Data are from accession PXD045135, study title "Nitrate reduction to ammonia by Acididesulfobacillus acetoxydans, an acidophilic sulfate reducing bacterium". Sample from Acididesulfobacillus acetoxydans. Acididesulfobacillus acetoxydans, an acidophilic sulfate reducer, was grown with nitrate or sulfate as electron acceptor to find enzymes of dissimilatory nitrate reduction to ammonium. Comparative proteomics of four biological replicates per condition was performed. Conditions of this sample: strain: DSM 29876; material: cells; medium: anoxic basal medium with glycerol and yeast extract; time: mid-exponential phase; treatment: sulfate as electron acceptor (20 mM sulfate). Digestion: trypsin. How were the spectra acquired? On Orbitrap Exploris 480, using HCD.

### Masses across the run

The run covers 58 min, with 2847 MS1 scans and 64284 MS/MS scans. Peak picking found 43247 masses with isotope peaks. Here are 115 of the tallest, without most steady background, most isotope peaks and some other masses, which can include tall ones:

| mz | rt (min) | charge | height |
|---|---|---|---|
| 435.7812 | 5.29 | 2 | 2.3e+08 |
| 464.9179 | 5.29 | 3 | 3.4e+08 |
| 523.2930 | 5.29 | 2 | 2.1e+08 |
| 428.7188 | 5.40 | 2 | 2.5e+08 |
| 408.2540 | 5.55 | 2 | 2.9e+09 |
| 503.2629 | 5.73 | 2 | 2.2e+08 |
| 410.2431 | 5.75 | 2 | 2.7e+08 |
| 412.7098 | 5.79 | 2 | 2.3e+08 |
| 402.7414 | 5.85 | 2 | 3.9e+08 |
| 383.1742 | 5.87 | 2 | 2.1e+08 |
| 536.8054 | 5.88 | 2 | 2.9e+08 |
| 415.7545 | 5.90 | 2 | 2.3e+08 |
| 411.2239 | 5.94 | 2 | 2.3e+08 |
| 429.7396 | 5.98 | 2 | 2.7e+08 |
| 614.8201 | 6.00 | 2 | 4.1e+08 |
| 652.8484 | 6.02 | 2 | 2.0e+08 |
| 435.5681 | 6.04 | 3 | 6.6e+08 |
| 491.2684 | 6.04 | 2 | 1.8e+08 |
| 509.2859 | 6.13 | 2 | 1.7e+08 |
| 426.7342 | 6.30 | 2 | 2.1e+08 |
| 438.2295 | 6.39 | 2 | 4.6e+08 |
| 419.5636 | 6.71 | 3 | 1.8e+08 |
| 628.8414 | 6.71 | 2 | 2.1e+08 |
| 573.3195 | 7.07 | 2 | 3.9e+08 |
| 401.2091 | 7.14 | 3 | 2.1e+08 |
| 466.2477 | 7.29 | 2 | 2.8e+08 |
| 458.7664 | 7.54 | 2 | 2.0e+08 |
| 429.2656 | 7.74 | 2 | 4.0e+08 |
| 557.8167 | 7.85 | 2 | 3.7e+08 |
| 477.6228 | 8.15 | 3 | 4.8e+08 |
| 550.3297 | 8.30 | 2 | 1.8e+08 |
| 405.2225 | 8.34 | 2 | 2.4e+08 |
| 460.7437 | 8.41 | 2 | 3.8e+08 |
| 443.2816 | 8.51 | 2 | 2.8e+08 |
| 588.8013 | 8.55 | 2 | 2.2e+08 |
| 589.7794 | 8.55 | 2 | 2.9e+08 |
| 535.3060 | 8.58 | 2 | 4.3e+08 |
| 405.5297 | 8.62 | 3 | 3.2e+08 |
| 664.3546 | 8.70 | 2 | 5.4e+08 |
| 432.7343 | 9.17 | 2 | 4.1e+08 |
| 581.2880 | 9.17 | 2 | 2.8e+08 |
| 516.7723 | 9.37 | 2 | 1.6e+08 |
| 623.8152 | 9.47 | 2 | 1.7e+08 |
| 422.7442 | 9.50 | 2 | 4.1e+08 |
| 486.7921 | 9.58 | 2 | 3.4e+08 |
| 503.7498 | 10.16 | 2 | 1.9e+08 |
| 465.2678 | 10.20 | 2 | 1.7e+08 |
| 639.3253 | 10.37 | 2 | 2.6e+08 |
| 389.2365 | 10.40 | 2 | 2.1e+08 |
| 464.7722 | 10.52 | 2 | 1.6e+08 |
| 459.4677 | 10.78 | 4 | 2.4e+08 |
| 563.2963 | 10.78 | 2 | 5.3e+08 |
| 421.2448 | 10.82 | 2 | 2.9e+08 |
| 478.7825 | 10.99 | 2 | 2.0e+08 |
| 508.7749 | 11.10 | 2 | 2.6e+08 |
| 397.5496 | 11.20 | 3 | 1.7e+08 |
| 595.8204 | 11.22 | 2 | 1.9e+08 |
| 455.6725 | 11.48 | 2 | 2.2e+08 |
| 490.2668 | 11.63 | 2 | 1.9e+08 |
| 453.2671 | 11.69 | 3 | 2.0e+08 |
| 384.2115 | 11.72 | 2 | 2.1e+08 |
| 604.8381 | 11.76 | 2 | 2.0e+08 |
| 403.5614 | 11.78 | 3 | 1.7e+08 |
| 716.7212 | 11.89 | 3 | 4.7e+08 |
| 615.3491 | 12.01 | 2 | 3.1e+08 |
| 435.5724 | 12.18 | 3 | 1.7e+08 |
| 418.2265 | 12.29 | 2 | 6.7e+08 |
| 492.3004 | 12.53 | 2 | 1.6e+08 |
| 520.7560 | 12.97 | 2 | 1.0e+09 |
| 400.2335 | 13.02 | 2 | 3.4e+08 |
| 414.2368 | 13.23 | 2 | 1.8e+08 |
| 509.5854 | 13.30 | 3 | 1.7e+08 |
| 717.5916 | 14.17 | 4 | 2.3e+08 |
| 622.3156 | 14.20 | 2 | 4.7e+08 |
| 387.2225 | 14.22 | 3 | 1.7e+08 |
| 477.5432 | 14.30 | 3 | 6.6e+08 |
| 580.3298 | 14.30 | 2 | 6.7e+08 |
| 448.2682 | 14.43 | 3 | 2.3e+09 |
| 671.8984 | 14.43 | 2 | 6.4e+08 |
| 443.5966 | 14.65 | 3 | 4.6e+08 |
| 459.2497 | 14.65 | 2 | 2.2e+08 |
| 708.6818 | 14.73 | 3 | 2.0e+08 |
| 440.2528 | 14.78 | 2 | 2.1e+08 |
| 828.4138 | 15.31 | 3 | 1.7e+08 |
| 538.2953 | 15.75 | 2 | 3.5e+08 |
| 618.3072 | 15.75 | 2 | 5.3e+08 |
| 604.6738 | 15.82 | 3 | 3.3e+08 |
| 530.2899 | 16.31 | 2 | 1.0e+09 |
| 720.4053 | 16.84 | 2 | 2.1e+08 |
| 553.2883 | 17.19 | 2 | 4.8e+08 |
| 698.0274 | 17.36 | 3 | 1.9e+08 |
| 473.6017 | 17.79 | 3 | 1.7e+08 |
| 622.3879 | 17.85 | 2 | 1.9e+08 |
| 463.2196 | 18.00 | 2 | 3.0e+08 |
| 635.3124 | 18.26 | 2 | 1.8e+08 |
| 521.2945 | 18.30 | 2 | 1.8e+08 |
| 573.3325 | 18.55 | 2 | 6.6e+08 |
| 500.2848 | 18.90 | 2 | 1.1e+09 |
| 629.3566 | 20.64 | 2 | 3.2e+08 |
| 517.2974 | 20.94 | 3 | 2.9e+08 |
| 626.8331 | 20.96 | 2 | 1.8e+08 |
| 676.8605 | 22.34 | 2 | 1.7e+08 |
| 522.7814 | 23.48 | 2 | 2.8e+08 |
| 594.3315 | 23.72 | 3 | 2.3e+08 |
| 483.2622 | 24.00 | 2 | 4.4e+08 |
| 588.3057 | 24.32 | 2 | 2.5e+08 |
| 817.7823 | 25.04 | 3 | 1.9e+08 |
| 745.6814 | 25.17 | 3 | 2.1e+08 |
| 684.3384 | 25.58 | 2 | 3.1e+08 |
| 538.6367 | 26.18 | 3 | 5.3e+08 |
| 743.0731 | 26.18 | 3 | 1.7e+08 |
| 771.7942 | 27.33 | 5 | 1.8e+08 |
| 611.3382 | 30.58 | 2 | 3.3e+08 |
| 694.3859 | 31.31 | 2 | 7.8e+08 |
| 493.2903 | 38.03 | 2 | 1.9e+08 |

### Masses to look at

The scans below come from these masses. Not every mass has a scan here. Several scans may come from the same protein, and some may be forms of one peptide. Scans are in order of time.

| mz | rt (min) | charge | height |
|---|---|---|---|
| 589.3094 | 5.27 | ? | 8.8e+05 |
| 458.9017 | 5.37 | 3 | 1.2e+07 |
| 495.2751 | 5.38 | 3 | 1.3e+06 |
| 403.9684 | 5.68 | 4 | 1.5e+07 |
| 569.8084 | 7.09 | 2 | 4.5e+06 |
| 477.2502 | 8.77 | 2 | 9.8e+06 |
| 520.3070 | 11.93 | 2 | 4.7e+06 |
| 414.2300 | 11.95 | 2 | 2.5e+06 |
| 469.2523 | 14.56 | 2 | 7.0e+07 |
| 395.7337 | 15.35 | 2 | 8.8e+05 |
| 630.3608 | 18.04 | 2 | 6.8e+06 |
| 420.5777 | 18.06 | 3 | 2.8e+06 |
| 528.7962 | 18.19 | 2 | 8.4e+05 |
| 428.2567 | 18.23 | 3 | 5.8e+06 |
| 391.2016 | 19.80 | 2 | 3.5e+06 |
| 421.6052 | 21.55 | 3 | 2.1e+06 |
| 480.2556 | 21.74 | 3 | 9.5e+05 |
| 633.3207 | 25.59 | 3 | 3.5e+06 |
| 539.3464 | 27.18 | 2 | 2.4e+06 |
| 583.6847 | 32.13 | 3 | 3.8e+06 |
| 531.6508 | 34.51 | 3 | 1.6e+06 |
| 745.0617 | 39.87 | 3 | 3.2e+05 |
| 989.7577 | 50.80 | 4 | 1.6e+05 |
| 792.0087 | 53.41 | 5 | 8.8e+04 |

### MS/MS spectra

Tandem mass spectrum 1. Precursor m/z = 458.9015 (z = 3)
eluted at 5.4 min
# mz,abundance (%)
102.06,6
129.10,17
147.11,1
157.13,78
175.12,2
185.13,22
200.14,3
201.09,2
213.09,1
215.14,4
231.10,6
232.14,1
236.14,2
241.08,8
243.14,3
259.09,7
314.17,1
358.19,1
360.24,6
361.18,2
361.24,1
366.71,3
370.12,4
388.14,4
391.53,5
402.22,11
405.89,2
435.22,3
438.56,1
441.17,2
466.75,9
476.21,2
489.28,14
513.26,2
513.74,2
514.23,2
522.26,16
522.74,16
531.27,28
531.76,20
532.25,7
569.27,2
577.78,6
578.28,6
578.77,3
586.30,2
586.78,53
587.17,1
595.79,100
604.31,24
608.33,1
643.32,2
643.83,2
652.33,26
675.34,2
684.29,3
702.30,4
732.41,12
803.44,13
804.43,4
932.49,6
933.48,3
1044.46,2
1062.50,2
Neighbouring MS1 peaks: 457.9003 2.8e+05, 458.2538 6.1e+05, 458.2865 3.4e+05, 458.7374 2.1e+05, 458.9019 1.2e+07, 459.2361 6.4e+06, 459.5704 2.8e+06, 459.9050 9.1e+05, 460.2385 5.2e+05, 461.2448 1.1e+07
Interpreted peaks: 147.11 [y1] | 360.24 [y3] | 489.28 [y4] | 604.31 [y5] | 732.41 [y6] | 366.71 [y6^2] | 803.44 [y7] | 402.22 [y7^2] | 932.49 [y8] | 466.75 [y8^2] | 531.27 [y9^2] | 595.79 [y10^2] | 652.33 [y11^2] | 435.22 [y11^3] | 185.13 [b2] | 314.17 [b3] | 129.10 [y1-18] | 236.14 [y4-18^2] | 586.30 [y5-18] | 358.19 [y6-17^2] | 522.26 [y9-18^2] | 586.78 [y10-18^2] | 643.32 [y11-18^2] | 157.13 [a2] | 200.14 [AK internal] | 201.09 [EA internal] | 215.14 [LE-28 internal] | 231.10 [EE-28 internal] | 241.08 [EE-18 internal] | 243.14 [LE internal] | 259.09 [EE internal] | 370.12 [EEE-18 internal] | 388.14 [EEE internal] | 102.06 [imm(E)] | 643.83 [y11-18^2 iso1]
Shortlist: {"ALEEEAKDEGRK": 0.99}

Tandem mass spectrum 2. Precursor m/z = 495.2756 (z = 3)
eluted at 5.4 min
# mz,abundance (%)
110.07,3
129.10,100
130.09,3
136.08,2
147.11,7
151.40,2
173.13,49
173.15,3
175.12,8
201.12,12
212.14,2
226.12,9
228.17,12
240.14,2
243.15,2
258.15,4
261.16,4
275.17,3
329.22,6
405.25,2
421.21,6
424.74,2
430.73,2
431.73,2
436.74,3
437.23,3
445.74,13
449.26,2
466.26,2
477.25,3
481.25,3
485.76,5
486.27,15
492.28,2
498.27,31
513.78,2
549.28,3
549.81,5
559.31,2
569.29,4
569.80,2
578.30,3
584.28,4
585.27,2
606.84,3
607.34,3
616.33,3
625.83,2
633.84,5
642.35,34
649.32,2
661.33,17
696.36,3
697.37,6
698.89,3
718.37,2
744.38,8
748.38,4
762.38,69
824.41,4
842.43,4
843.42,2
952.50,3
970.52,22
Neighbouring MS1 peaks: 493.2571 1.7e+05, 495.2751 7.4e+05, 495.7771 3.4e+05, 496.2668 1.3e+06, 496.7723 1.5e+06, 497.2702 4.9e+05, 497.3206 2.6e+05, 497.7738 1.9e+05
Interpreted peaks: 147.11 [y1] | 275.17 [y2] | 559.31 [y4] | 616.33 [y5] | 437.23 [y7^2] | 970.52 [y8] | 485.76 [y8^2] | 549.81 [y9^2] | 606.84 [y10^2] | 642.35 [y11^2] | 698.89 [y12^2] | 466.26 [y12^3] | 201.12 [b2] | 129.10 [y1-18] | 130.09 [y1-17] | 258.15 [y2-17] | 952.50 [y8-18] | 477.25 [y8-17^2] | 633.84 [y11-17^2] | 173.13 [a2] | 549.28 [PEKGH internal] | 696.36 [PEKGHF internal] | 110.07 [imm(H)] | 607.34 [y10^2 iso1]
Shortlist: {"SLANKPEKGHFQK": 0.99}

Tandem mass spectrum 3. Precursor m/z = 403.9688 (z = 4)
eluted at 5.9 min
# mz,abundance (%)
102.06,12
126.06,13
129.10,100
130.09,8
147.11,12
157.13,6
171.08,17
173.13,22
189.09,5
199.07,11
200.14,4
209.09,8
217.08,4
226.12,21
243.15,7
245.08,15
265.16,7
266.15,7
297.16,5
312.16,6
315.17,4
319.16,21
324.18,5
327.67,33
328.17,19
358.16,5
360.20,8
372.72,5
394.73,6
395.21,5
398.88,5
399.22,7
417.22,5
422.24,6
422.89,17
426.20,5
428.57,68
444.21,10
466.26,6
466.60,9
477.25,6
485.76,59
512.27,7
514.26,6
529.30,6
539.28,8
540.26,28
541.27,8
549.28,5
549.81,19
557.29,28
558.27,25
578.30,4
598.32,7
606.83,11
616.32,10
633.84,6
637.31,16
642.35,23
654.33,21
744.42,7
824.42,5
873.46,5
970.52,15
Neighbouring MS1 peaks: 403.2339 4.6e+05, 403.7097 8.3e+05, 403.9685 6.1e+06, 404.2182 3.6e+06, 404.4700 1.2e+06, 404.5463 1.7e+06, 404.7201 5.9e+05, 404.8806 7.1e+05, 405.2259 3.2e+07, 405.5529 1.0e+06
Compared with scan 2, this peptide measures about 129.04 Da heavier. The peaks in common include that scan's y1, y5, y8, y8^2, y9^2, y10^2, y11^2 and y12^3.
Interpreted peaks: 147.11 [y1] | 422.24 [y3] | 616.32 [y5] | 744.42 [y6] | 372.72 [y6^2] | 873.46 [y7] | 970.52 [y8] | 485.76 [y8^2] | 324.18 [y8^3] | 549.81 [y9^2] | 606.83 [y10^2] | 642.35 [y11^2] | 428.57 [y11^3] | 466.26 [y12^3] | 217.08 [b2] | 129.10 [y1-18] | 130.09 [y1-17] | 598.32 [y10-17^2] | 633.84 [y11-17^2] | 199.07 [b2-18] | 312.16 [b3-18] | 102.06 [a1] | 189.09 [a2] | 297.16 [EKG-18 internal] | 315.17 [EKG internal] | 549.28 [PEKGH internal] | 466.60 [y12^3 iso1]
Shortlist: {"ESLANKPEKGHFQK": 0.99}

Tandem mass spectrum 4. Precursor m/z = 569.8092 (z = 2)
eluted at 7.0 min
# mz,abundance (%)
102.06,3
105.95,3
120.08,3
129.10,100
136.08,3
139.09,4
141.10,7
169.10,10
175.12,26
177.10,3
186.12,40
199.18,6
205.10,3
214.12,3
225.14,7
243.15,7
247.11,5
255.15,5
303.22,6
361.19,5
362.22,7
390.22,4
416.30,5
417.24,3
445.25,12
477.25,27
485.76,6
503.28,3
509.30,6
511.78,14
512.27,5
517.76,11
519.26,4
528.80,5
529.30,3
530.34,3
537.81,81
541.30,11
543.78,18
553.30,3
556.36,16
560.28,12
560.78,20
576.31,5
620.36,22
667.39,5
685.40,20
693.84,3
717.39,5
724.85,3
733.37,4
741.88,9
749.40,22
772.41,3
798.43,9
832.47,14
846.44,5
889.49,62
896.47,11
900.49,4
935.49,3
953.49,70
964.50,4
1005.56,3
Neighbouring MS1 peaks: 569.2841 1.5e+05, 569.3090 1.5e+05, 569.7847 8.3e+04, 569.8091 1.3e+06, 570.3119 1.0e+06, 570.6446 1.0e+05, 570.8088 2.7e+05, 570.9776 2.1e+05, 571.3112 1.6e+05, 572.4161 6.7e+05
Interpreted peaks: 175.12 [y1] | 303.22 [y2] | 416.30 [y3] | 620.36 [y5] | 749.40 [y6] | 896.47 [y7] | 953.49 [y8] | 477.25 [y8^2] | 541.30 [y9^2] | 186.12 [b2] | 243.15 [b3] | 390.22 [b4] | 519.26 [b5] | 964.50 [b9] | 556.36 [y5-64] | 685.40 [y6-64] | 832.47 [y7-64] | 889.49 [y8-64] | 935.49 [y8-18] | 445.25 [y8-64^2] | 509.30 [y9-64^2] | 169.10 [b2-17] | 225.14 [b3-18] | 362.22 [a4] | 537.81 [prec-64^2] | 102.06 [imm(E)] | 120.08 [imm(F)]
Shortlist: {"GKGFEGM[Oxidation]IKR": 0.99}

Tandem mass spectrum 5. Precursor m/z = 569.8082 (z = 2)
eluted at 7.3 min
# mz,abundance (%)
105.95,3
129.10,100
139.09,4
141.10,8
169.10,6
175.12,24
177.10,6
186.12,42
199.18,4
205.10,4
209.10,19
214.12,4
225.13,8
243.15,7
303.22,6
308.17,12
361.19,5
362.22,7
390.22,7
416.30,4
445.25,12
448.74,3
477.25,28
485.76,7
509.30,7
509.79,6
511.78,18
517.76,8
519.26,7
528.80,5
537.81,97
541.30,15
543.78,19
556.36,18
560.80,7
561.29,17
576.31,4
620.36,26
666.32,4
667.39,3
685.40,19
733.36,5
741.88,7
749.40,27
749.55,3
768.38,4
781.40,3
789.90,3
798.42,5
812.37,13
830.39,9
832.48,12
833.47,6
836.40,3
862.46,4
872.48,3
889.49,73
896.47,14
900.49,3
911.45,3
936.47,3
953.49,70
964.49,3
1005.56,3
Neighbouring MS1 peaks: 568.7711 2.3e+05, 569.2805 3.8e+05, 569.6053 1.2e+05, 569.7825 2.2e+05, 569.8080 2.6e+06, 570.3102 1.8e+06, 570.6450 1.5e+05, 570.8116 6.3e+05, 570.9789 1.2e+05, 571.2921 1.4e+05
Same precursor as scan 4 and at about the same time. Recurring here: that scan's y2, y3, y5, y6, y7, y8, y8^2 and y9^2.
Interpreted peaks: 175.12 [y1] | 303.22 [y2] | 416.30 [y3] | 620.36 [y5] | 749.40 [y6] | 896.47 [y7] | 448.74 [y7^2] | 953.49 [y8] | 477.25 [y8^2] | 541.30 [y9^2] | 186.12 [b2] | 243.15 [b3] | 390.22 [b4] | 519.26 [b5] | 836.40 [b8] | 964.49 [b9] | 556.36 [y5-64] | 685.40 [y6-64] | 832.48 [y7-64] | 889.49 [y8-64] | 936.47 [y8-17] | 445.25 [y8-64^2] | 509.30 [y9-64^2] | 169.10 [b2-17] | 225.13 [b3-18] | 362.22 [a4] | 537.81 [prec-64^2] | 560.80 [prec-18^2] | 561.29 [prec-17^2]
Shortlist: {"GKGFEGM[Oxidation]IKR": 0.99}

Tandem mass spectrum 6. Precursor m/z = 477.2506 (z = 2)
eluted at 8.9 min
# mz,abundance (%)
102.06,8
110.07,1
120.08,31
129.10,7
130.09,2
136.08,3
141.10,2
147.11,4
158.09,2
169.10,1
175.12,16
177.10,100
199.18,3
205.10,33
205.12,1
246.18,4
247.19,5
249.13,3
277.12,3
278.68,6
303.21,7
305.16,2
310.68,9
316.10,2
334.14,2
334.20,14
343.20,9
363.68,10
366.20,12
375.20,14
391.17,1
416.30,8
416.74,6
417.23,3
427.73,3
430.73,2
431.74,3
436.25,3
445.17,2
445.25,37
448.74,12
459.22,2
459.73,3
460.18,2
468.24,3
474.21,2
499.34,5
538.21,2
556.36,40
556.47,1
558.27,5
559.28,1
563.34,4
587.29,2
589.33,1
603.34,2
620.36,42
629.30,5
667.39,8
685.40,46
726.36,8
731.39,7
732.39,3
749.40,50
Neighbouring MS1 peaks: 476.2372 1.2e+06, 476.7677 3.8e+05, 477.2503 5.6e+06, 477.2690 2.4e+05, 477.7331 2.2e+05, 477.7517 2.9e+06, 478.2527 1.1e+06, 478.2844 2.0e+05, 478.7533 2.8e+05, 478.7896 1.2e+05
Compared with scan 5, the neutral mass is about 185.12 Da lighter. The peaks in common include scan 5's y1, y2, y3, y5, y6 and y7^2. Shifted by that mass: that scan's b4 to 205.10 (b2 here), b5 to 334.14 (b3 here).
Interpreted peaks: 175.12 [y1] | 303.21 [y2] | 416.30 [y3] | 563.34 [y4] | 620.36 [y5] | 310.68 [y5^2] | 749.40 [y6] | 375.20 [y6^2] | 448.74 [y7^2] | 205.10 [b2] | 334.14 [b3] | 391.17 [b4] | 158.09 [y1-17] | 499.34 [y4-64] | 556.36 [y5-64] | 603.34 [y5-17] | 278.68 [y5-64^2] | 685.40 [y6-64] | 731.39 [y6-18] | 343.20 [y6-64^2] | 366.20 [y6-18^2] | 416.74 [y7-64^2] | 587.29 [b6-64] | 177.10 [a2] | 445.25 [prec-64^2] | 468.24 [prec-18^2] | 249.13 [FE-28 internal] | 277.12 [FE internal] | 102.06 [imm(E)] | 120.08 [imm(F)]
Shortlist: {"GFEGM[Oxidation]IKR": 0.99}

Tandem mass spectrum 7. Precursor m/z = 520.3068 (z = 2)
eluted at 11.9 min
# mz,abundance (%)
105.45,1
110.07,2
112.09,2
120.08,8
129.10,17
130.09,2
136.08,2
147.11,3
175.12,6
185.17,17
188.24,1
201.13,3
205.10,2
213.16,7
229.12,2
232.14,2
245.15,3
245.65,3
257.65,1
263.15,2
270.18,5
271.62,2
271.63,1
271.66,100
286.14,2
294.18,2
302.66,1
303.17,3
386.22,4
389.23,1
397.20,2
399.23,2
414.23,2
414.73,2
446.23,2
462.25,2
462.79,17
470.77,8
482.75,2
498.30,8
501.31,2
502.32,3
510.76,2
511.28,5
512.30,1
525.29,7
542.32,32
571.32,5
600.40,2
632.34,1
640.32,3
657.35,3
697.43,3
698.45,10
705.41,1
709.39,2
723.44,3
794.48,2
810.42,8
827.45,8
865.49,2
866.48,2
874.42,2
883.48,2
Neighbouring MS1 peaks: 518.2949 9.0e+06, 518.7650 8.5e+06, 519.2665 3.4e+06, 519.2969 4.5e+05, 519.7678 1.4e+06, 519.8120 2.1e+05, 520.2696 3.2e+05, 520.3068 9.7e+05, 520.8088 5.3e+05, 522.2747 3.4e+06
Interpreted peaks: 175.12 [y1] | 232.14 [y2] | 542.32 [y5] | 271.66 [y5^2] | 657.35 [y6] | 827.45 [y8] | 414.23 [y8^2] | 470.77 [y9^2] | 213.16 [b2] | 270.18 [b3] | 498.30 [b5] | 865.49 [b9] | 525.29 [y5-17] | 263.15 [y5-17^2] | 640.32 [y6-17] | 810.42 [y8-17] | 462.25 [y9-17^2] | 185.17 [a2] | 201.13 [LD-28 internal] | 229.12 [LD internal] | 286.14 [GLD internal] | 112.09 [imm(R-17)] | 414.73 [y8^2 iso1]
Shortlist: {"VIGLDPGRGR": 0.99}

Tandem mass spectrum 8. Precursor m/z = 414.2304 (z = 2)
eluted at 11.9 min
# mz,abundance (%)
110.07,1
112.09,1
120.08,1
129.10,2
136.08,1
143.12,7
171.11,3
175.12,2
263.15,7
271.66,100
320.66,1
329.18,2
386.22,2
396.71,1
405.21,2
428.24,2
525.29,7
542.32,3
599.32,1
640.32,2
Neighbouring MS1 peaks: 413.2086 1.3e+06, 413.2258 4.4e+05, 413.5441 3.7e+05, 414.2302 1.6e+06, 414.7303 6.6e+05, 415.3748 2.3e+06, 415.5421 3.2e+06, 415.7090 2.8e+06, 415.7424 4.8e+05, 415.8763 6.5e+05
Against scan 7, this peptide measures about 212.15 Da lighter. The two peak together, so the shorter may have broken off the longer in the ion source. Shared peaks include that scan's y1, y5 and y5^2.
Interpreted peaks: 175.12 [y1] | 542.32 [y5] | 271.66 [y5^2] | 329.18 [y6^2] | 171.11 [b2] | 428.24 [y4-17] | 525.29 [y5-17] | 263.15 [y5-17^2] | 640.32 [y6-17] | 320.66 [y6-17^2] | 143.12 [a2] | 112.09 [imm(R-17)]
Shortlist: {"GLDPGRGR": 0.70}

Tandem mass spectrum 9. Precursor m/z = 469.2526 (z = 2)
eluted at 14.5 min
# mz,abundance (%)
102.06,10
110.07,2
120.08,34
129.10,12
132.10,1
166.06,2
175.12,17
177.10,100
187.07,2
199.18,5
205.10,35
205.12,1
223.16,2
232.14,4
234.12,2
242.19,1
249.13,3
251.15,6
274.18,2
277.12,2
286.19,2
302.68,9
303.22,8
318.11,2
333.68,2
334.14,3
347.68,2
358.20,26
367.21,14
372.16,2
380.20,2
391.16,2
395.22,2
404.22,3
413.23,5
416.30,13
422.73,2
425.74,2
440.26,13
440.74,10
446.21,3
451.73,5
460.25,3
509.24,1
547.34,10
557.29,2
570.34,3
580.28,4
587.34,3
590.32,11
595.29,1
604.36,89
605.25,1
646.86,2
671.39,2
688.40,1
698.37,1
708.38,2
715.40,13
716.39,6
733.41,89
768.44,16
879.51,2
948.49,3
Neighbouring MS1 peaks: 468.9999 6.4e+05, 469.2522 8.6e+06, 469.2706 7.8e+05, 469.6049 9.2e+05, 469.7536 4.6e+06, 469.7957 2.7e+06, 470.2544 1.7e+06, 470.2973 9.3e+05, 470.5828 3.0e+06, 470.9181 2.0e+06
Compared with scan 6, this peptide measures about 16.00 Da lighter. Recurring here: scan 6's b2, b3, b4, y1, y2 and y3. Moved by the same mass, divided by the ion's charge: that scan's y4 to 547.34, y5 to 604.36, y5^2 to 302.68, y6 to 733.41, y6^2 to 367.21.
Interpreted peaks: 175.12 [y1] | 303.22 [y2] | 416.30 [y3] | 547.34 [y4] | 274.18 [y4^2] | 604.36 [y5] | 302.68 [y5^2] | 733.41 [y6] | 367.21 [y6^2] | 440.74 [y7^2] | 205.10 [b2] | 334.14 [b3] | 391.16 [b4] | 286.19 [y2-17] | 587.34 [y5-17] | 715.40 [y6-18] | 358.20 [y6-18^2] | 177.10 [a2] | 460.25 [prec-18^2] | 187.07 [EG internal] | 242.19 [IK internal] | 249.13 [FE-28 internal] | 277.12 [FE internal] | 318.11 [EGM internal] | 102.06 [imm(E)] | 120.08 [imm(F)]
Shortlist: {"GFEGMIKR": 0.99}

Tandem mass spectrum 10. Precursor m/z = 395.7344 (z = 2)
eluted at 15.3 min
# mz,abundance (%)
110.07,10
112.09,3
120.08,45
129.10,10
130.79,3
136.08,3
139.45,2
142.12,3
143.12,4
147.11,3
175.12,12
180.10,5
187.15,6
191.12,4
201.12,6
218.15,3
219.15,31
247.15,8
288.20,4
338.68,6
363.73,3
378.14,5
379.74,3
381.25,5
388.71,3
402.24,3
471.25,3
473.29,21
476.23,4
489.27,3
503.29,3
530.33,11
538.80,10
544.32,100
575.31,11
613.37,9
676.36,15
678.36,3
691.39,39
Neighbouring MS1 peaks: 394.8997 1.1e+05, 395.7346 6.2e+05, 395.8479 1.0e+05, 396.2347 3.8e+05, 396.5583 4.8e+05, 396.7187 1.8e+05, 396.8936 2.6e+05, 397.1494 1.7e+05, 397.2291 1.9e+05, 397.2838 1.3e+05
Interpreted peaks: 175.12 [y1] | 288.20 [y2] | 402.24 [y3] | 473.29 [y4] | 544.32 [y5] | 691.39 [y6] | 247.15 [b2] | 219.15 [a2] | 112.09 [imm(R-17)] | 120.08 [imm(F)]
Shortlist: {"VFAANLR": 0.99}

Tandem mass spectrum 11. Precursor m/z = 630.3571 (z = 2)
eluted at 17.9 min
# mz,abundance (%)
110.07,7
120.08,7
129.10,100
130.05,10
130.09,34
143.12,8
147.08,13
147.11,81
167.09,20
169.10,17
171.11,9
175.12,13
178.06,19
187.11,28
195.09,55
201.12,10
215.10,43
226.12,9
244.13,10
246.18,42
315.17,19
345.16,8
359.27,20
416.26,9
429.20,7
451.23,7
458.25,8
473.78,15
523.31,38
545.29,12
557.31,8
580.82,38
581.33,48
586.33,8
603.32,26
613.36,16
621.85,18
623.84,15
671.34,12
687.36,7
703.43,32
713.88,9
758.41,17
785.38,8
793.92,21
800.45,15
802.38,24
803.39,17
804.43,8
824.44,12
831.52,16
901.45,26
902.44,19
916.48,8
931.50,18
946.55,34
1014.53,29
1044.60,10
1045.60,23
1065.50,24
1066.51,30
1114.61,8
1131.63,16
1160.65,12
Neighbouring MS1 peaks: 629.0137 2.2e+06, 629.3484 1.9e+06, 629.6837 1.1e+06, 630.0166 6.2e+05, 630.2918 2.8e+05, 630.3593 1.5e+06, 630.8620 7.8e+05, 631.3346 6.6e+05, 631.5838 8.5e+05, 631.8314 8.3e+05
Interpreted peaks: 147.11 [y1] | 246.18 [y2] | 359.27 [y3] | 703.43 [y6] | 831.52 [y7] | 416.26 [y7^2] | 946.55 [y8] | 473.78 [y8^2] | 1045.60 [y9] | 523.31 [y9^2] | 1160.65 [y10] | 580.82 [y10^2] | 215.10 [b2] | 429.20 [b4] | 671.34 [b6] | 802.38 [b7] | 901.45 [b8] | 451.23 [b8^2] | 1014.53 [b9] | 557.31 [b10^2] | 129.10 [y1-18] | 130.09 [y1-17] | 187.11 [a2] | 621.85 [prec-17^2] | 244.13 [DK internal] | 345.16 [NMV internal] | 458.25 [NMVL internal] | 581.33 [y10^2 iso1]
Shortlist: {"VDVDKNMVLVK": 0.99}

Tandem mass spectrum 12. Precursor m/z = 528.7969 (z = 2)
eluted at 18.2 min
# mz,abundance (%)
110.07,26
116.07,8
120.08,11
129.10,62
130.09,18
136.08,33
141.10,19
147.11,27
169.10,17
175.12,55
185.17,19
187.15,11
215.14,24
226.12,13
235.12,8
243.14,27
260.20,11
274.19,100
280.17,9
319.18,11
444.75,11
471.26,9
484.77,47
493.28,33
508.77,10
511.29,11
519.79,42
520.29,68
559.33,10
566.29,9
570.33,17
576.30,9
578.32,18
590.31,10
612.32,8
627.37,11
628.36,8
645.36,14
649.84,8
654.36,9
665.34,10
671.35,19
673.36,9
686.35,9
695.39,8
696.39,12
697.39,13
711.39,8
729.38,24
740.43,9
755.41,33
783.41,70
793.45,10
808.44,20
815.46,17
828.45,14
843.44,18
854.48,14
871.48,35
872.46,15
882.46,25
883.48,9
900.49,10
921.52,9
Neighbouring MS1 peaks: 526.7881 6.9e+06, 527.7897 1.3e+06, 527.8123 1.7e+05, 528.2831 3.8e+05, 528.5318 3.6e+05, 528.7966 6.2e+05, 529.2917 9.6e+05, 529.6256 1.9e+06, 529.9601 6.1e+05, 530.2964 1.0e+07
Interpreted peaks: 175.12 [y1] | 274.19 [y2] | 559.33 [y4] | 280.17 [y4^2] | 493.28 [y8^2] | 169.10 [b2] | 654.36 [b6] | 783.41 [b7] | 671.35 [y5-17] | 484.77 [y8-17^2] | 141.10 [a2] | 755.41 [a7] | 519.79 [prec-18^2] | 520.29 [prec-17^2] | 215.14 [IE-28 internal] | 243.14 [IE internal]
Shortlist: {"APSIEREVR": 0.99}

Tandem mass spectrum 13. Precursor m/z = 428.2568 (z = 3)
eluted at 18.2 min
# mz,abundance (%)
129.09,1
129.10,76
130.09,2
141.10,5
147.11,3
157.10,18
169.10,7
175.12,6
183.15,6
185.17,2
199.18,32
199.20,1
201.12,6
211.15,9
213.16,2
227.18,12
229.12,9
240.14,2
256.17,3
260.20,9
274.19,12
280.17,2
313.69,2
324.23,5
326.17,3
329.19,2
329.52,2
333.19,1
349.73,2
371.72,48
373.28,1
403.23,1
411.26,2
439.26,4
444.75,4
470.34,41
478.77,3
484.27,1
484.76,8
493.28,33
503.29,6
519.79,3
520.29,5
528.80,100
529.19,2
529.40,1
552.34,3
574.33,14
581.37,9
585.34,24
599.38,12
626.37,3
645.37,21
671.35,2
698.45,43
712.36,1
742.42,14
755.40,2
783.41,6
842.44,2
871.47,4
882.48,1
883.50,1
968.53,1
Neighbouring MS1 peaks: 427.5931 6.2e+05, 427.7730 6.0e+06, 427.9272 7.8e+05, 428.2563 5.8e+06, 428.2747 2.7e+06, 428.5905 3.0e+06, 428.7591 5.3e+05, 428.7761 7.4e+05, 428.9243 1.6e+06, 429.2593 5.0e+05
Relative to scan 12, this peptide measures about 226.17 Da heavier. Recurring here: scan 12's y1, y2, y4^2 and y8^2.
Interpreted peaks: 175.12 [y1] | 274.19 [y2] | 403.23 [y3] | 280.17 [y4^2] | 444.75 [y7^2] | 493.28 [y8^2] | 329.19 [y8^3] | 528.80 [y9^2] | 585.34 [y10^2] | 227.18 [b2] | 671.35 [y5-17] | 871.47 [y7-17] | 484.27 [y8-18^2] | 484.76 [y8-17^2] | 519.79 [y9-18^2] | 520.29 [y9-17^2] | 199.18 [a2] | 712.36 [PSIERE internal] | 329.52 [y8^3 iso1]
Shortlist: {"LIAPSIEREVR": 0.99}
Another precursor seems to contribute: GVVEPILK, 2+, precursor 427.77. Ions: 147.11 [y1] | 157.10 [b2] | 256.17 [b3] | 260.20 [y2] | 470.34 [y4] | 599.38 [y5] | 698.45 [y6]

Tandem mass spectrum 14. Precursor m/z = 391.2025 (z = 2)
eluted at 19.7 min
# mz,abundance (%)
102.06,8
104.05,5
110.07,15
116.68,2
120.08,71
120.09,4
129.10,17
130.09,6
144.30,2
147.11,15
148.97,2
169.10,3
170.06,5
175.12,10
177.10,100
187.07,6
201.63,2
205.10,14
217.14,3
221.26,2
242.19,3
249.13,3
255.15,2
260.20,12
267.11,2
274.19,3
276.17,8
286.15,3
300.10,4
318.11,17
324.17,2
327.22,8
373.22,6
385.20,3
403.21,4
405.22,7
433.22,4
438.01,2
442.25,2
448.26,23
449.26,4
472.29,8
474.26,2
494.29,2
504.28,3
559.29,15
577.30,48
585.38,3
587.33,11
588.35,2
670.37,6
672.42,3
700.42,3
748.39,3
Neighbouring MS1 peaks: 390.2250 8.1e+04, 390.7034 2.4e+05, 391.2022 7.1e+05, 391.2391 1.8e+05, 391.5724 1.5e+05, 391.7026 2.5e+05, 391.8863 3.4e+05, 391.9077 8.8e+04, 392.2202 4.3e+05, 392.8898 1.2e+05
Against scan 9, the neutral mass is about 156.10 Da lighter. Recurring here: scan 9's b2. Shifted by that mass: scan 9's y2 to 147.11 (y1 here), y3 to 260.20 (y2 here), y5 to 448.26 (y4 here), y6 to 577.30 (y5 here).
Interpreted peaks: 147.11 [y1] | 260.20 [y2] | 448.26 [y4] | 577.30 [y5] | 205.10 [b2] | 129.10 [y1-18] | 130.09 [y1-17] | 242.19 [y2-18] | 177.10 [a2] | 187.07 [EG internal] | 300.10 [EGM-18 internal] | 318.11 [EGM internal] | 102.06 [imm(E)] | 104.05 [imm(M)] | 120.08 [imm(F)]
Shortlist: {"GFEGMIK": 0.85}
Another precursor seems to contribute: RLGPYLVTPR, 3+, precursor 391.24. Ions: 175.12 [y1] | 327.22 [b3] | 373.22 [y3] | 472.29 [y4] | 587.33 [b5] | 700.42 [b6]

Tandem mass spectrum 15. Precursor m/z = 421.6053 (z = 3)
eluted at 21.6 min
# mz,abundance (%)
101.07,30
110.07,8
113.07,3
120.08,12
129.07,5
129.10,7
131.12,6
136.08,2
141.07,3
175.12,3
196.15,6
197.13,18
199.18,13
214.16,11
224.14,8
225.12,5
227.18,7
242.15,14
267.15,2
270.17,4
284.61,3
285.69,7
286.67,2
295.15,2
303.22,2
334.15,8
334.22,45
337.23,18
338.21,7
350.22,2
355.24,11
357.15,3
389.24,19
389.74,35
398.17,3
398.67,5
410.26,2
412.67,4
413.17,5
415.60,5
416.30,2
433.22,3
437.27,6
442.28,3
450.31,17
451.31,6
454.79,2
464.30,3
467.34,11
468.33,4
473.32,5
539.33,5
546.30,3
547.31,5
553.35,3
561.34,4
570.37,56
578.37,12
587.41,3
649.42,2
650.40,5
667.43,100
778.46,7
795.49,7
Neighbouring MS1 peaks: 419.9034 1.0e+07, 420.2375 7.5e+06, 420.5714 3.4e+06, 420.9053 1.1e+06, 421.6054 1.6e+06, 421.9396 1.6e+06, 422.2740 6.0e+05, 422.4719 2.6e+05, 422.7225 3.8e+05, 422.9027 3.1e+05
Interpreted peaks: 473.32 [y4] | 570.37 [y5] | 285.69 [y5^2] | 667.43 [y6] | 334.22 [y6^2] | 795.49 [y7] | 454.79 [y8^2] | 242.15 [b2] | 355.24 [b3] | 129.10 [y1-18] | 553.35 [y5-17] | 650.40 [y6-17] | 778.46 [y7-17] | 389.74 [y7-17^2] | 224.14 [b2-18] | 225.12 [b2-17] | 337.23 [b3-18] | 338.21 [b3-17] | 450.31 [b4-18] | 578.37 [b5-18] | 101.07 [a1] | 214.16 [a2] | 415.60 [prec-18^3] | 199.18 [LL-28 internal] | 227.18 [LL internal] | 464.30 [PPLR internal]
Shortlist: {"QLLLQPPLRGK": 0.99}

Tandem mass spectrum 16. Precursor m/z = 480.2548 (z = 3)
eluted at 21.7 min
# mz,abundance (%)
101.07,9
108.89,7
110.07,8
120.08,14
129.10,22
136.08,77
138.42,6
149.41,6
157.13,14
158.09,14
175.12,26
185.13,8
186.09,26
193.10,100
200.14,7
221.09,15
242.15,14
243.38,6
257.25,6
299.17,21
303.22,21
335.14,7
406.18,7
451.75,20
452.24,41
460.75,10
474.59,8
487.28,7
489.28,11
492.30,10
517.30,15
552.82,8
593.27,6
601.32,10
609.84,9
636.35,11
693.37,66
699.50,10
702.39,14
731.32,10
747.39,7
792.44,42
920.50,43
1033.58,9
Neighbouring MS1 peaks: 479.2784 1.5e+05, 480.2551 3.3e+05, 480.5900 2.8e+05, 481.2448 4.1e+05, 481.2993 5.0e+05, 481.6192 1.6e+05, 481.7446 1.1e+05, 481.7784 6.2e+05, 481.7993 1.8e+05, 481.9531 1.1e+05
Interpreted peaks: 175.12 [y1] | 303.22 [y2] | 489.28 [y4] | 636.35 [y5] | 693.37 [y6] | 792.44 [y7] | 920.50 [y8] | 460.75 [y8^2] | 1033.58 [y9] | 517.30 [y9^2] | 552.82 [y10^2] | 609.84 [y11^2] | 221.09 [b2] | 335.14 [b3] | 158.09 [y1-17] | 451.75 [y8-18^2] | 452.24 [y8-17^2] | 193.10 [a2] | 157.13 [AI-28 internal] | 185.13 [AI internal] | 186.09 [NA internal] | 242.15 [IQ internal] | 299.17 [NAI internal] | 101.07 [imm(Q)] | 120.08 [imm(F)] | 136.08 [imm(Y)]
Shortlist: {"GYNAIQVGFGEKR": 0.99}

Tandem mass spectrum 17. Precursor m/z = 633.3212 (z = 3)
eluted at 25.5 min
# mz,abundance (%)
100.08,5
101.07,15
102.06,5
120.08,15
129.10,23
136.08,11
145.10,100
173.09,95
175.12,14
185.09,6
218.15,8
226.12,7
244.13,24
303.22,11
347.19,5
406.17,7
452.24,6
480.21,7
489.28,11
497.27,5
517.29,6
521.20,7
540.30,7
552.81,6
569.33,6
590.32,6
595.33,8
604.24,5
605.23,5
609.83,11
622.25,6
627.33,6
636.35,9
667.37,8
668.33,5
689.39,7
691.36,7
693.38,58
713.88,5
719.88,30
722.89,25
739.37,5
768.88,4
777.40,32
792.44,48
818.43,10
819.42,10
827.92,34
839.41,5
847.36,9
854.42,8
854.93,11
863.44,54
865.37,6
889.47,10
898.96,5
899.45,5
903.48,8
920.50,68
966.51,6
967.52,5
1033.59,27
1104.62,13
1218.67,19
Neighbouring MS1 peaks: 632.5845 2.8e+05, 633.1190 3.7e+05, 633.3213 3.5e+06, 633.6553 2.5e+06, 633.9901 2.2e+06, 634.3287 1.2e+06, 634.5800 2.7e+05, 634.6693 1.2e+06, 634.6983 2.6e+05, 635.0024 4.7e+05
Relative to scan 16, this peptide measures about 459.20 Da heavier. Shared peaks include scan 16's y5, y6, y7, y8, y9, y9^2, y10^2 and y11^2.
Interpreted peaks: 175.12 [y1] | 303.22 [y2] | 489.28 [y4] | 636.35 [y5] | 693.38 [y6] | 347.19 [y6^2] | 792.44 [y7] | 920.50 [y8] | 1033.59 [y9] | 517.29 [y9^2] | 1104.62 [y10] | 552.81 [y10^2] | 1218.67 [y11] | 609.83 [y11^2] | 691.36 [y12^2] | 719.88 [y13^2] | 777.40 [y14^2] | 827.92 [y15^2] | 863.44 [y16^2] | 898.96 [y17^2] | 173.09 [b2] | 244.13 [b3] | 865.37 [b9] | 903.48 [y8-17] | 452.24 [y8-17^2] | 768.88 [y14-17^2] | 854.42 [y16-18^2] | 854.93 [y16-17^2] | 226.12 [b3-18] | 847.36 [b9-18] | 145.10 [a2] | 406.17 [GYNA internal] | 101.07 [imm(Q)] | 102.06 [imm(E)] | 120.08 [imm(F)] | 136.08 [imm(Y)]
Shortlist: {"TAATDGYNAIQVGFGEKR": 0.99}

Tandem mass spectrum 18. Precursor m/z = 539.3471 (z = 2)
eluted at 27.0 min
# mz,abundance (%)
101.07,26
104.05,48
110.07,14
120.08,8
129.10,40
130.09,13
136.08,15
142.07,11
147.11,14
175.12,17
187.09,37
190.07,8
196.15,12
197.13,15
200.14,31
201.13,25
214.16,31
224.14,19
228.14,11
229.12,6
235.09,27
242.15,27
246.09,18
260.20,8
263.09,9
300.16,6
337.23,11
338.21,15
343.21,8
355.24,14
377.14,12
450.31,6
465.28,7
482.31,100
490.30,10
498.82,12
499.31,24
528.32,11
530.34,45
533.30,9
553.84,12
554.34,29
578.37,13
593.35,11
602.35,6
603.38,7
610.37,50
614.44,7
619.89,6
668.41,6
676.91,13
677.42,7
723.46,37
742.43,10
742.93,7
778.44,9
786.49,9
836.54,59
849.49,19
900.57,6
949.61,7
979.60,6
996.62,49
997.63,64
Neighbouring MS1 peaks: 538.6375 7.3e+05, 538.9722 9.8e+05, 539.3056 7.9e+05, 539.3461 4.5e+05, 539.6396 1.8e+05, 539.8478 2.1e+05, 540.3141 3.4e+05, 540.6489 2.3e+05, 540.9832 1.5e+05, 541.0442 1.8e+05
Against scan 15, this peptide measures about 185.11 Da lighter. The peaks in common include that scan's b2 and b3. Moved by the same mass: scan 15's y6 to 482.31 (y4 here), y7 to 610.37 (y5 here).
Interpreted peaks: 175.12 [y1] | 482.31 [y4] | 610.37 [y5] | 723.46 [y6] | 836.54 [y7] | 949.61 [y8] | 242.15 [b2] | 355.24 [b3] | 465.28 [y4-17] | 593.35 [y5-17] | 224.14 [b2-18] | 337.23 [b3-18] | 338.21 [b3-17] | 450.31 [b4-18] | 578.37 [b5-18] | 101.07 [a1] | 214.16 [a2] | 530.34 [prec-18^2]
Shortlist: {"QLLLQPPLR": 0.99}

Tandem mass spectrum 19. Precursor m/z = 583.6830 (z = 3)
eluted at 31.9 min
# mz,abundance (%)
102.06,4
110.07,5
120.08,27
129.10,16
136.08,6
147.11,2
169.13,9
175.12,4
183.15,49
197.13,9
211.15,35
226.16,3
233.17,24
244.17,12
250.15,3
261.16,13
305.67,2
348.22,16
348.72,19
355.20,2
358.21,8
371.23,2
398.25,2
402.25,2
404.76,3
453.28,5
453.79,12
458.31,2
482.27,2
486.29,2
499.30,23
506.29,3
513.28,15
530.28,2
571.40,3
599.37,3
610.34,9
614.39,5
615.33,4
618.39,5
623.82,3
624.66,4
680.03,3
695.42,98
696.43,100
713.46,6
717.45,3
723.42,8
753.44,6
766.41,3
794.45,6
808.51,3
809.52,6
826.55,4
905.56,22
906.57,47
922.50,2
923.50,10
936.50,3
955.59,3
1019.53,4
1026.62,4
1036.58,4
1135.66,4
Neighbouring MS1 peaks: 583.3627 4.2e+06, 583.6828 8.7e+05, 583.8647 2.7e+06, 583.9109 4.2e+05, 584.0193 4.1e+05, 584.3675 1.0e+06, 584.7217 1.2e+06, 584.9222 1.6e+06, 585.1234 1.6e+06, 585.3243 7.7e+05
Interpreted peaks: 147.11 [y1] | 244.17 [y2] | 486.29 [y4] | 614.39 [y5] | 713.46 [y6] | 826.55 [y7] | 955.59 [y8] | 1026.62 [y9] | 513.28 [b4] | 610.34 [b5] | 305.67 [b5^2] | 723.42 [b6] | 794.45 [b7] | 923.50 [b8] | 1036.58 [b9] | 1135.66 [b10] | 753.44 [b13^2] | 129.10 [y1-18] | 226.16 [y2-18] | 355.20 [y3-18] | 696.43 [y6-17] | 348.72 [y6-17^2] | 809.52 [y7-17] | 371.23 [KIE internal] | 102.06 [imm(E)]
Shortlist: {"RLQDPLAELVKIEPK": 0.99}
Another precursor seems to contribute: FLPLPVPQVR, 2+, precursor 583.36. Ions: 175.12 [y1] | 261.16 [b2] | 358.21 [b3] | 402.25 [y3] | 499.30 [y4] | 695.42 [y6] | 905.56 [y8]

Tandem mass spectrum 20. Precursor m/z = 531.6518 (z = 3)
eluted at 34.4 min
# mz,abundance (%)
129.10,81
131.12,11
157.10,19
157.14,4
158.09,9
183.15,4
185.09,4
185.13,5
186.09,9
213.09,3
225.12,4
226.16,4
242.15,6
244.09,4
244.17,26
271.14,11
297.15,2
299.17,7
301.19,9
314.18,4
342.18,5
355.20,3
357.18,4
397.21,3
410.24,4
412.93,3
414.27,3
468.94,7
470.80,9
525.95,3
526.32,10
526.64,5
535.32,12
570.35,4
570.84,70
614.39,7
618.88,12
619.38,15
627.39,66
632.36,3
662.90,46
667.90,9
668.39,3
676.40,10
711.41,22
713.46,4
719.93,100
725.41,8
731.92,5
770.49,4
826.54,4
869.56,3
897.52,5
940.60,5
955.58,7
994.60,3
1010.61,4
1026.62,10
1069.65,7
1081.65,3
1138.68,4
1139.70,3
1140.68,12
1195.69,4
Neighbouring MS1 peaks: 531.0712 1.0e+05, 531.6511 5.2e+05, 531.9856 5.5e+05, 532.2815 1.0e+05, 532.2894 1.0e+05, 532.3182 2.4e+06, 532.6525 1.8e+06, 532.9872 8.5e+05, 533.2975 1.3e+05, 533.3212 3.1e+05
Compared with scan 19, this peptide measures about 156.09 Da lighter. Shared peaks include scan 19's y2, y5, y6, y7, y8 and y9. Moved by the same mass: that scan's b4 to 357.18 (b3 here).
Interpreted peaks: 244.17 [y2] | 614.39 [y5] | 713.46 [y6] | 826.54 [y7] | 955.58 [y8] | 1026.62 [y9] | 1139.70 [y10] | 570.35 [y10^2] | 618.88 [y11^2] | 412.93 [y11^3] | 676.40 [y12^2] | 242.15 [b2] | 357.18 [b3] | 129.10 [y1-18] | 226.16 [y2-18] | 355.20 [y3-18] | 731.92 [y13-17^2] | 225.12 [b2-17] | 619.38 [y11^2 iso1]
Shortlist: {"LQDPLAELVKIEPK": 0.90}
Another precursor seems to contribute: GVNALAEAVRVTLGPK, 3+, precursor 532.32. Ions: 157.10 [b2] | 271.14 [b3] | 301.19 [y3] | 342.18 [b4] | 414.27 [y4] | 770.49 [y7] | 869.56 [y8] | 940.60 [y9] | 1069.65 [y10] | 1140.68 [y11]

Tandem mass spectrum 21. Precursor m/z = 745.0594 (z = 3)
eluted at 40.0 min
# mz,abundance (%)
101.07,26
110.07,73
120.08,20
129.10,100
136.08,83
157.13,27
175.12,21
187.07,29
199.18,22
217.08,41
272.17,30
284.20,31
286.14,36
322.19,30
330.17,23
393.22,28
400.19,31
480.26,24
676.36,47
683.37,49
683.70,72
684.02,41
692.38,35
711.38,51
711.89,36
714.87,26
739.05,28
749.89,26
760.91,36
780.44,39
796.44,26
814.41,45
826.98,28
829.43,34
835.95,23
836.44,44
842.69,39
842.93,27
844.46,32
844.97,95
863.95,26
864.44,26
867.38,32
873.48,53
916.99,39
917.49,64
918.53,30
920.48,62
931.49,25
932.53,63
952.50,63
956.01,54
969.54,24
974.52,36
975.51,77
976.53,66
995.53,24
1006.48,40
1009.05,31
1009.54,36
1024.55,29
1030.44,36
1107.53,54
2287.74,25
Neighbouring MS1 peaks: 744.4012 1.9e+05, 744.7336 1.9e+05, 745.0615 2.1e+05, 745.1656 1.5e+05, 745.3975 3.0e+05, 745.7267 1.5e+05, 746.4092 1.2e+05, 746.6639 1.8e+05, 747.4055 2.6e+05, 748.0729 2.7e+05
Interpreted peaks: 175.12 [y1] | 780.44 [y14^2] | 844.46 [y15^2] | 952.50 [y17^2] | 1009.05 [y18^2] | 217.08 [b2] | 330.17 [b3] | 835.95 [y15-17^2] | 739.05 [prec-18^3] | 101.07 [imm(Q)] | 120.08 [imm(F)] | 836.44 [y15-17^2 iso1]
Shortlist: {"SELSEQAEEQAIKVFAANLR": 0.90}

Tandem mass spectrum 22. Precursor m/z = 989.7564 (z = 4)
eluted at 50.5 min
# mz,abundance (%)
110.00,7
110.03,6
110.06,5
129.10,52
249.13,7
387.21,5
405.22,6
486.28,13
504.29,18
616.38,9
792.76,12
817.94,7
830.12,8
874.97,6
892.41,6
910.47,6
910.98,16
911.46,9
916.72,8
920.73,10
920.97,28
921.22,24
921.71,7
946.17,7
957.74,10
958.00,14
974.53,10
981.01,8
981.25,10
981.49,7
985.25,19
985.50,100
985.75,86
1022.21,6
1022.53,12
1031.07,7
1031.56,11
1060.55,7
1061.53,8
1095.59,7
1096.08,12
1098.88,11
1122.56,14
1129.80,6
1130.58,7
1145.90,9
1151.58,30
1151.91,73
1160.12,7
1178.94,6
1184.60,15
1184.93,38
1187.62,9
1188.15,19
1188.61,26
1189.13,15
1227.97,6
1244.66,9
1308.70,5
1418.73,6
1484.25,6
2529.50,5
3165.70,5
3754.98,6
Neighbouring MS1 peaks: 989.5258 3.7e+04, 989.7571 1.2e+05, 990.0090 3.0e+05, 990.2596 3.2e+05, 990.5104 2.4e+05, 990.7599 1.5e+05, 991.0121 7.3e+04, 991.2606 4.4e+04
Interpreted peaks: 616.38 [y6] | 874.97 [y16^2] | 910.47 [y17^2] | 974.53 [y18^2] | 1031.07 [y19^2] | 1095.59 [y20^2] | 1188.15 [y22^2] | 1244.66 [y23^2] | 830.12 [y23^3] | 1308.70 [y24^2] | 1418.73 [y26^2] | 946.17 [y26^3] | 1022.21 [y28^3] | 1060.55 [y29^3] | 1098.88 [y30^3] | 1122.56 [y31^3] | 1151.58 [y32^3] | 1184.60 [y33^3] | 405.22 [b3] | 504.29 [b4] | 892.41 [b8] | 1022.53 [y19-17^2] | 387.21 [b3-18] | 486.28 [b4-18] | 249.13 [a2] | 985.25 [prec-18^4] | 985.50 [prec-17^4] | 985.75 [prec-17^4 iso1] | 1096.08 [y20^2 iso1] | 1151.91 [y32^3 iso1] | 1184.93 [y33^3 iso1]
Shortlist: {"EFKVSADDVEGYQLGQEIKADVFQSGDRIDVVGVSR": 0.90}

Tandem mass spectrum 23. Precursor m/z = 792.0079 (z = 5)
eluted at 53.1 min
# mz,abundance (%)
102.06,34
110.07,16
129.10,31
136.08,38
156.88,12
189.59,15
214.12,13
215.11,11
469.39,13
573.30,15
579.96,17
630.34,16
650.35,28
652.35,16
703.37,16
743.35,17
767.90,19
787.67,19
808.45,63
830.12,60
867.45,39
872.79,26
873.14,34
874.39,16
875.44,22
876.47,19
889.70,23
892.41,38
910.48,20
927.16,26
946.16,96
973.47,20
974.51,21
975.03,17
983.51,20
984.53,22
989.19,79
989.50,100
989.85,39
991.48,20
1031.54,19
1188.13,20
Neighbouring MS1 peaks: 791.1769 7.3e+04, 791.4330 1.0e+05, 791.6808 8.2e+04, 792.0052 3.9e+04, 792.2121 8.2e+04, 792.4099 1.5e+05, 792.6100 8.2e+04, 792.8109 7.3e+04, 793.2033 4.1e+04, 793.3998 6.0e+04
Same neutral mass as scan 22, in a different charge state, but 3 min later. Shared peaks include that scan's b8, y17^2, y18^2, y22^2, y23^3 and y26^3.
Interpreted peaks: 630.34 [y12^2] | 767.90 [y14^2] | 910.48 [y17^2] | 974.51 [y18^2] | 1188.13 [y22^2] | 830.12 [y23^3] | 872.79 [y24^3] | 927.16 [y25^3] | 946.16 [y26^3] | 989.19 [y27^3] | 892.41 [b8] | 991.48 [b9] | 808.45 [y15-18^2] | 573.30 [b5-18] | 874.39 [b8-18] | 973.47 [b9-18] | 102.06 [a1] | 215.11 [DV internal] | 136.08 [imm(Y)]
Shortlist: {"EFKVSADDVEGYQLGQEIKADVFQSGDRIDVVGVSR": 0.90}

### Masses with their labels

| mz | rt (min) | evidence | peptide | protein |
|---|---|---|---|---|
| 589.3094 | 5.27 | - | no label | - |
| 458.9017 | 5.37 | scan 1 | ALEEEAKDEGRK | Rpn family recombination-promoting nuclease/putative transposase (A0A8S0X2Z1) |
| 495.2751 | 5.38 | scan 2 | SLANKPEKGHFQK | rplC |
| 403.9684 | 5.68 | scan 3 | ESLANKPEKGHFQK | rplC |
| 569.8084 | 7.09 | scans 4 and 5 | GKGFEGM[Oxidation]IKR | rplC |
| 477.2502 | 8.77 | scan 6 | GFEGM[Oxidation]IKR | rplC |
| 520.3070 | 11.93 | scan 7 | VIGLDPGRGR | Protein tex (A0A8S0WX42) |
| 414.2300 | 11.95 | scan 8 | GLDPGRGR (uncertain) | Protein tex (A0A8S0WX42), if the peptide is right |
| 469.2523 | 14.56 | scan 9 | GFEGMIKR | rplC |
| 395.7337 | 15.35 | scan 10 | VFAANLR | Protein tex (A0A8S0WX42) |
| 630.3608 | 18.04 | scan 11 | VDVDKNMVLVK | rplC |
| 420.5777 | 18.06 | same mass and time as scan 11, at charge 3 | VDVDKNMVLVK | rplC |
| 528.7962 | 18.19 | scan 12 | APSIEREVR | Protein tex (A0A8S0WX42) |
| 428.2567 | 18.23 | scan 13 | LIAPSIEREVR | Protein tex (A0A8S0WX42) |
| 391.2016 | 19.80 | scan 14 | GFEGMIK | rplC |
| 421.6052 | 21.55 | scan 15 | QLLLQPPLRGK | Protein tex (A0A8S0WX42) |
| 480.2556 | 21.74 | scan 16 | GYNAIQVGFGEKR | rplC |
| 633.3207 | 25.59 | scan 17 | TAATDGYNAIQVGFGEKR | rplC |
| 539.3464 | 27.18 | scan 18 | QLLLQPPLR | Protein tex (A0A8S0WX42) |
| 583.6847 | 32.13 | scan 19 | RLQDPLAELVKIEPK | Protein tex (A0A8S0WX42) |
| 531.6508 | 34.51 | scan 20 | LQDPLAELVKIEPK | Protein tex (A0A8S0WX42) |
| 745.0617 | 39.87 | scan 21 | SELSEQAEEQAIKVFAANLR | Protein tex (A0A8S0WX42) |
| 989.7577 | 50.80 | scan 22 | EFKVSADDVEGYQLGQEIKADVFQSGDRIDVVGVSR | rplC |
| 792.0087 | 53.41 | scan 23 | EFKVSADDVEGYQLGQEIKADVFQSGDRIDVVGVSR | rplC |

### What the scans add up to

- Scans 2, 3, 4, 5, 6, 9, 11, 14, 16, 17, 22 and 23: 9 peptides of Large ribosomal subunit protein uL3 (rplC, A0A8S0WWA4). These scans cover residues 40-71, 82-127 and 181-191 of its 214 residues.
- Scans 7, 10, 12, 13, 15, 18, 19, 20 and 21: 9 peptides of Protein tex (DEACI_0626, A0A8S0WX42). These scans cover residues 296-337, 460-474 and 721-730 of its 738 residues. Scan 8 may belong here too.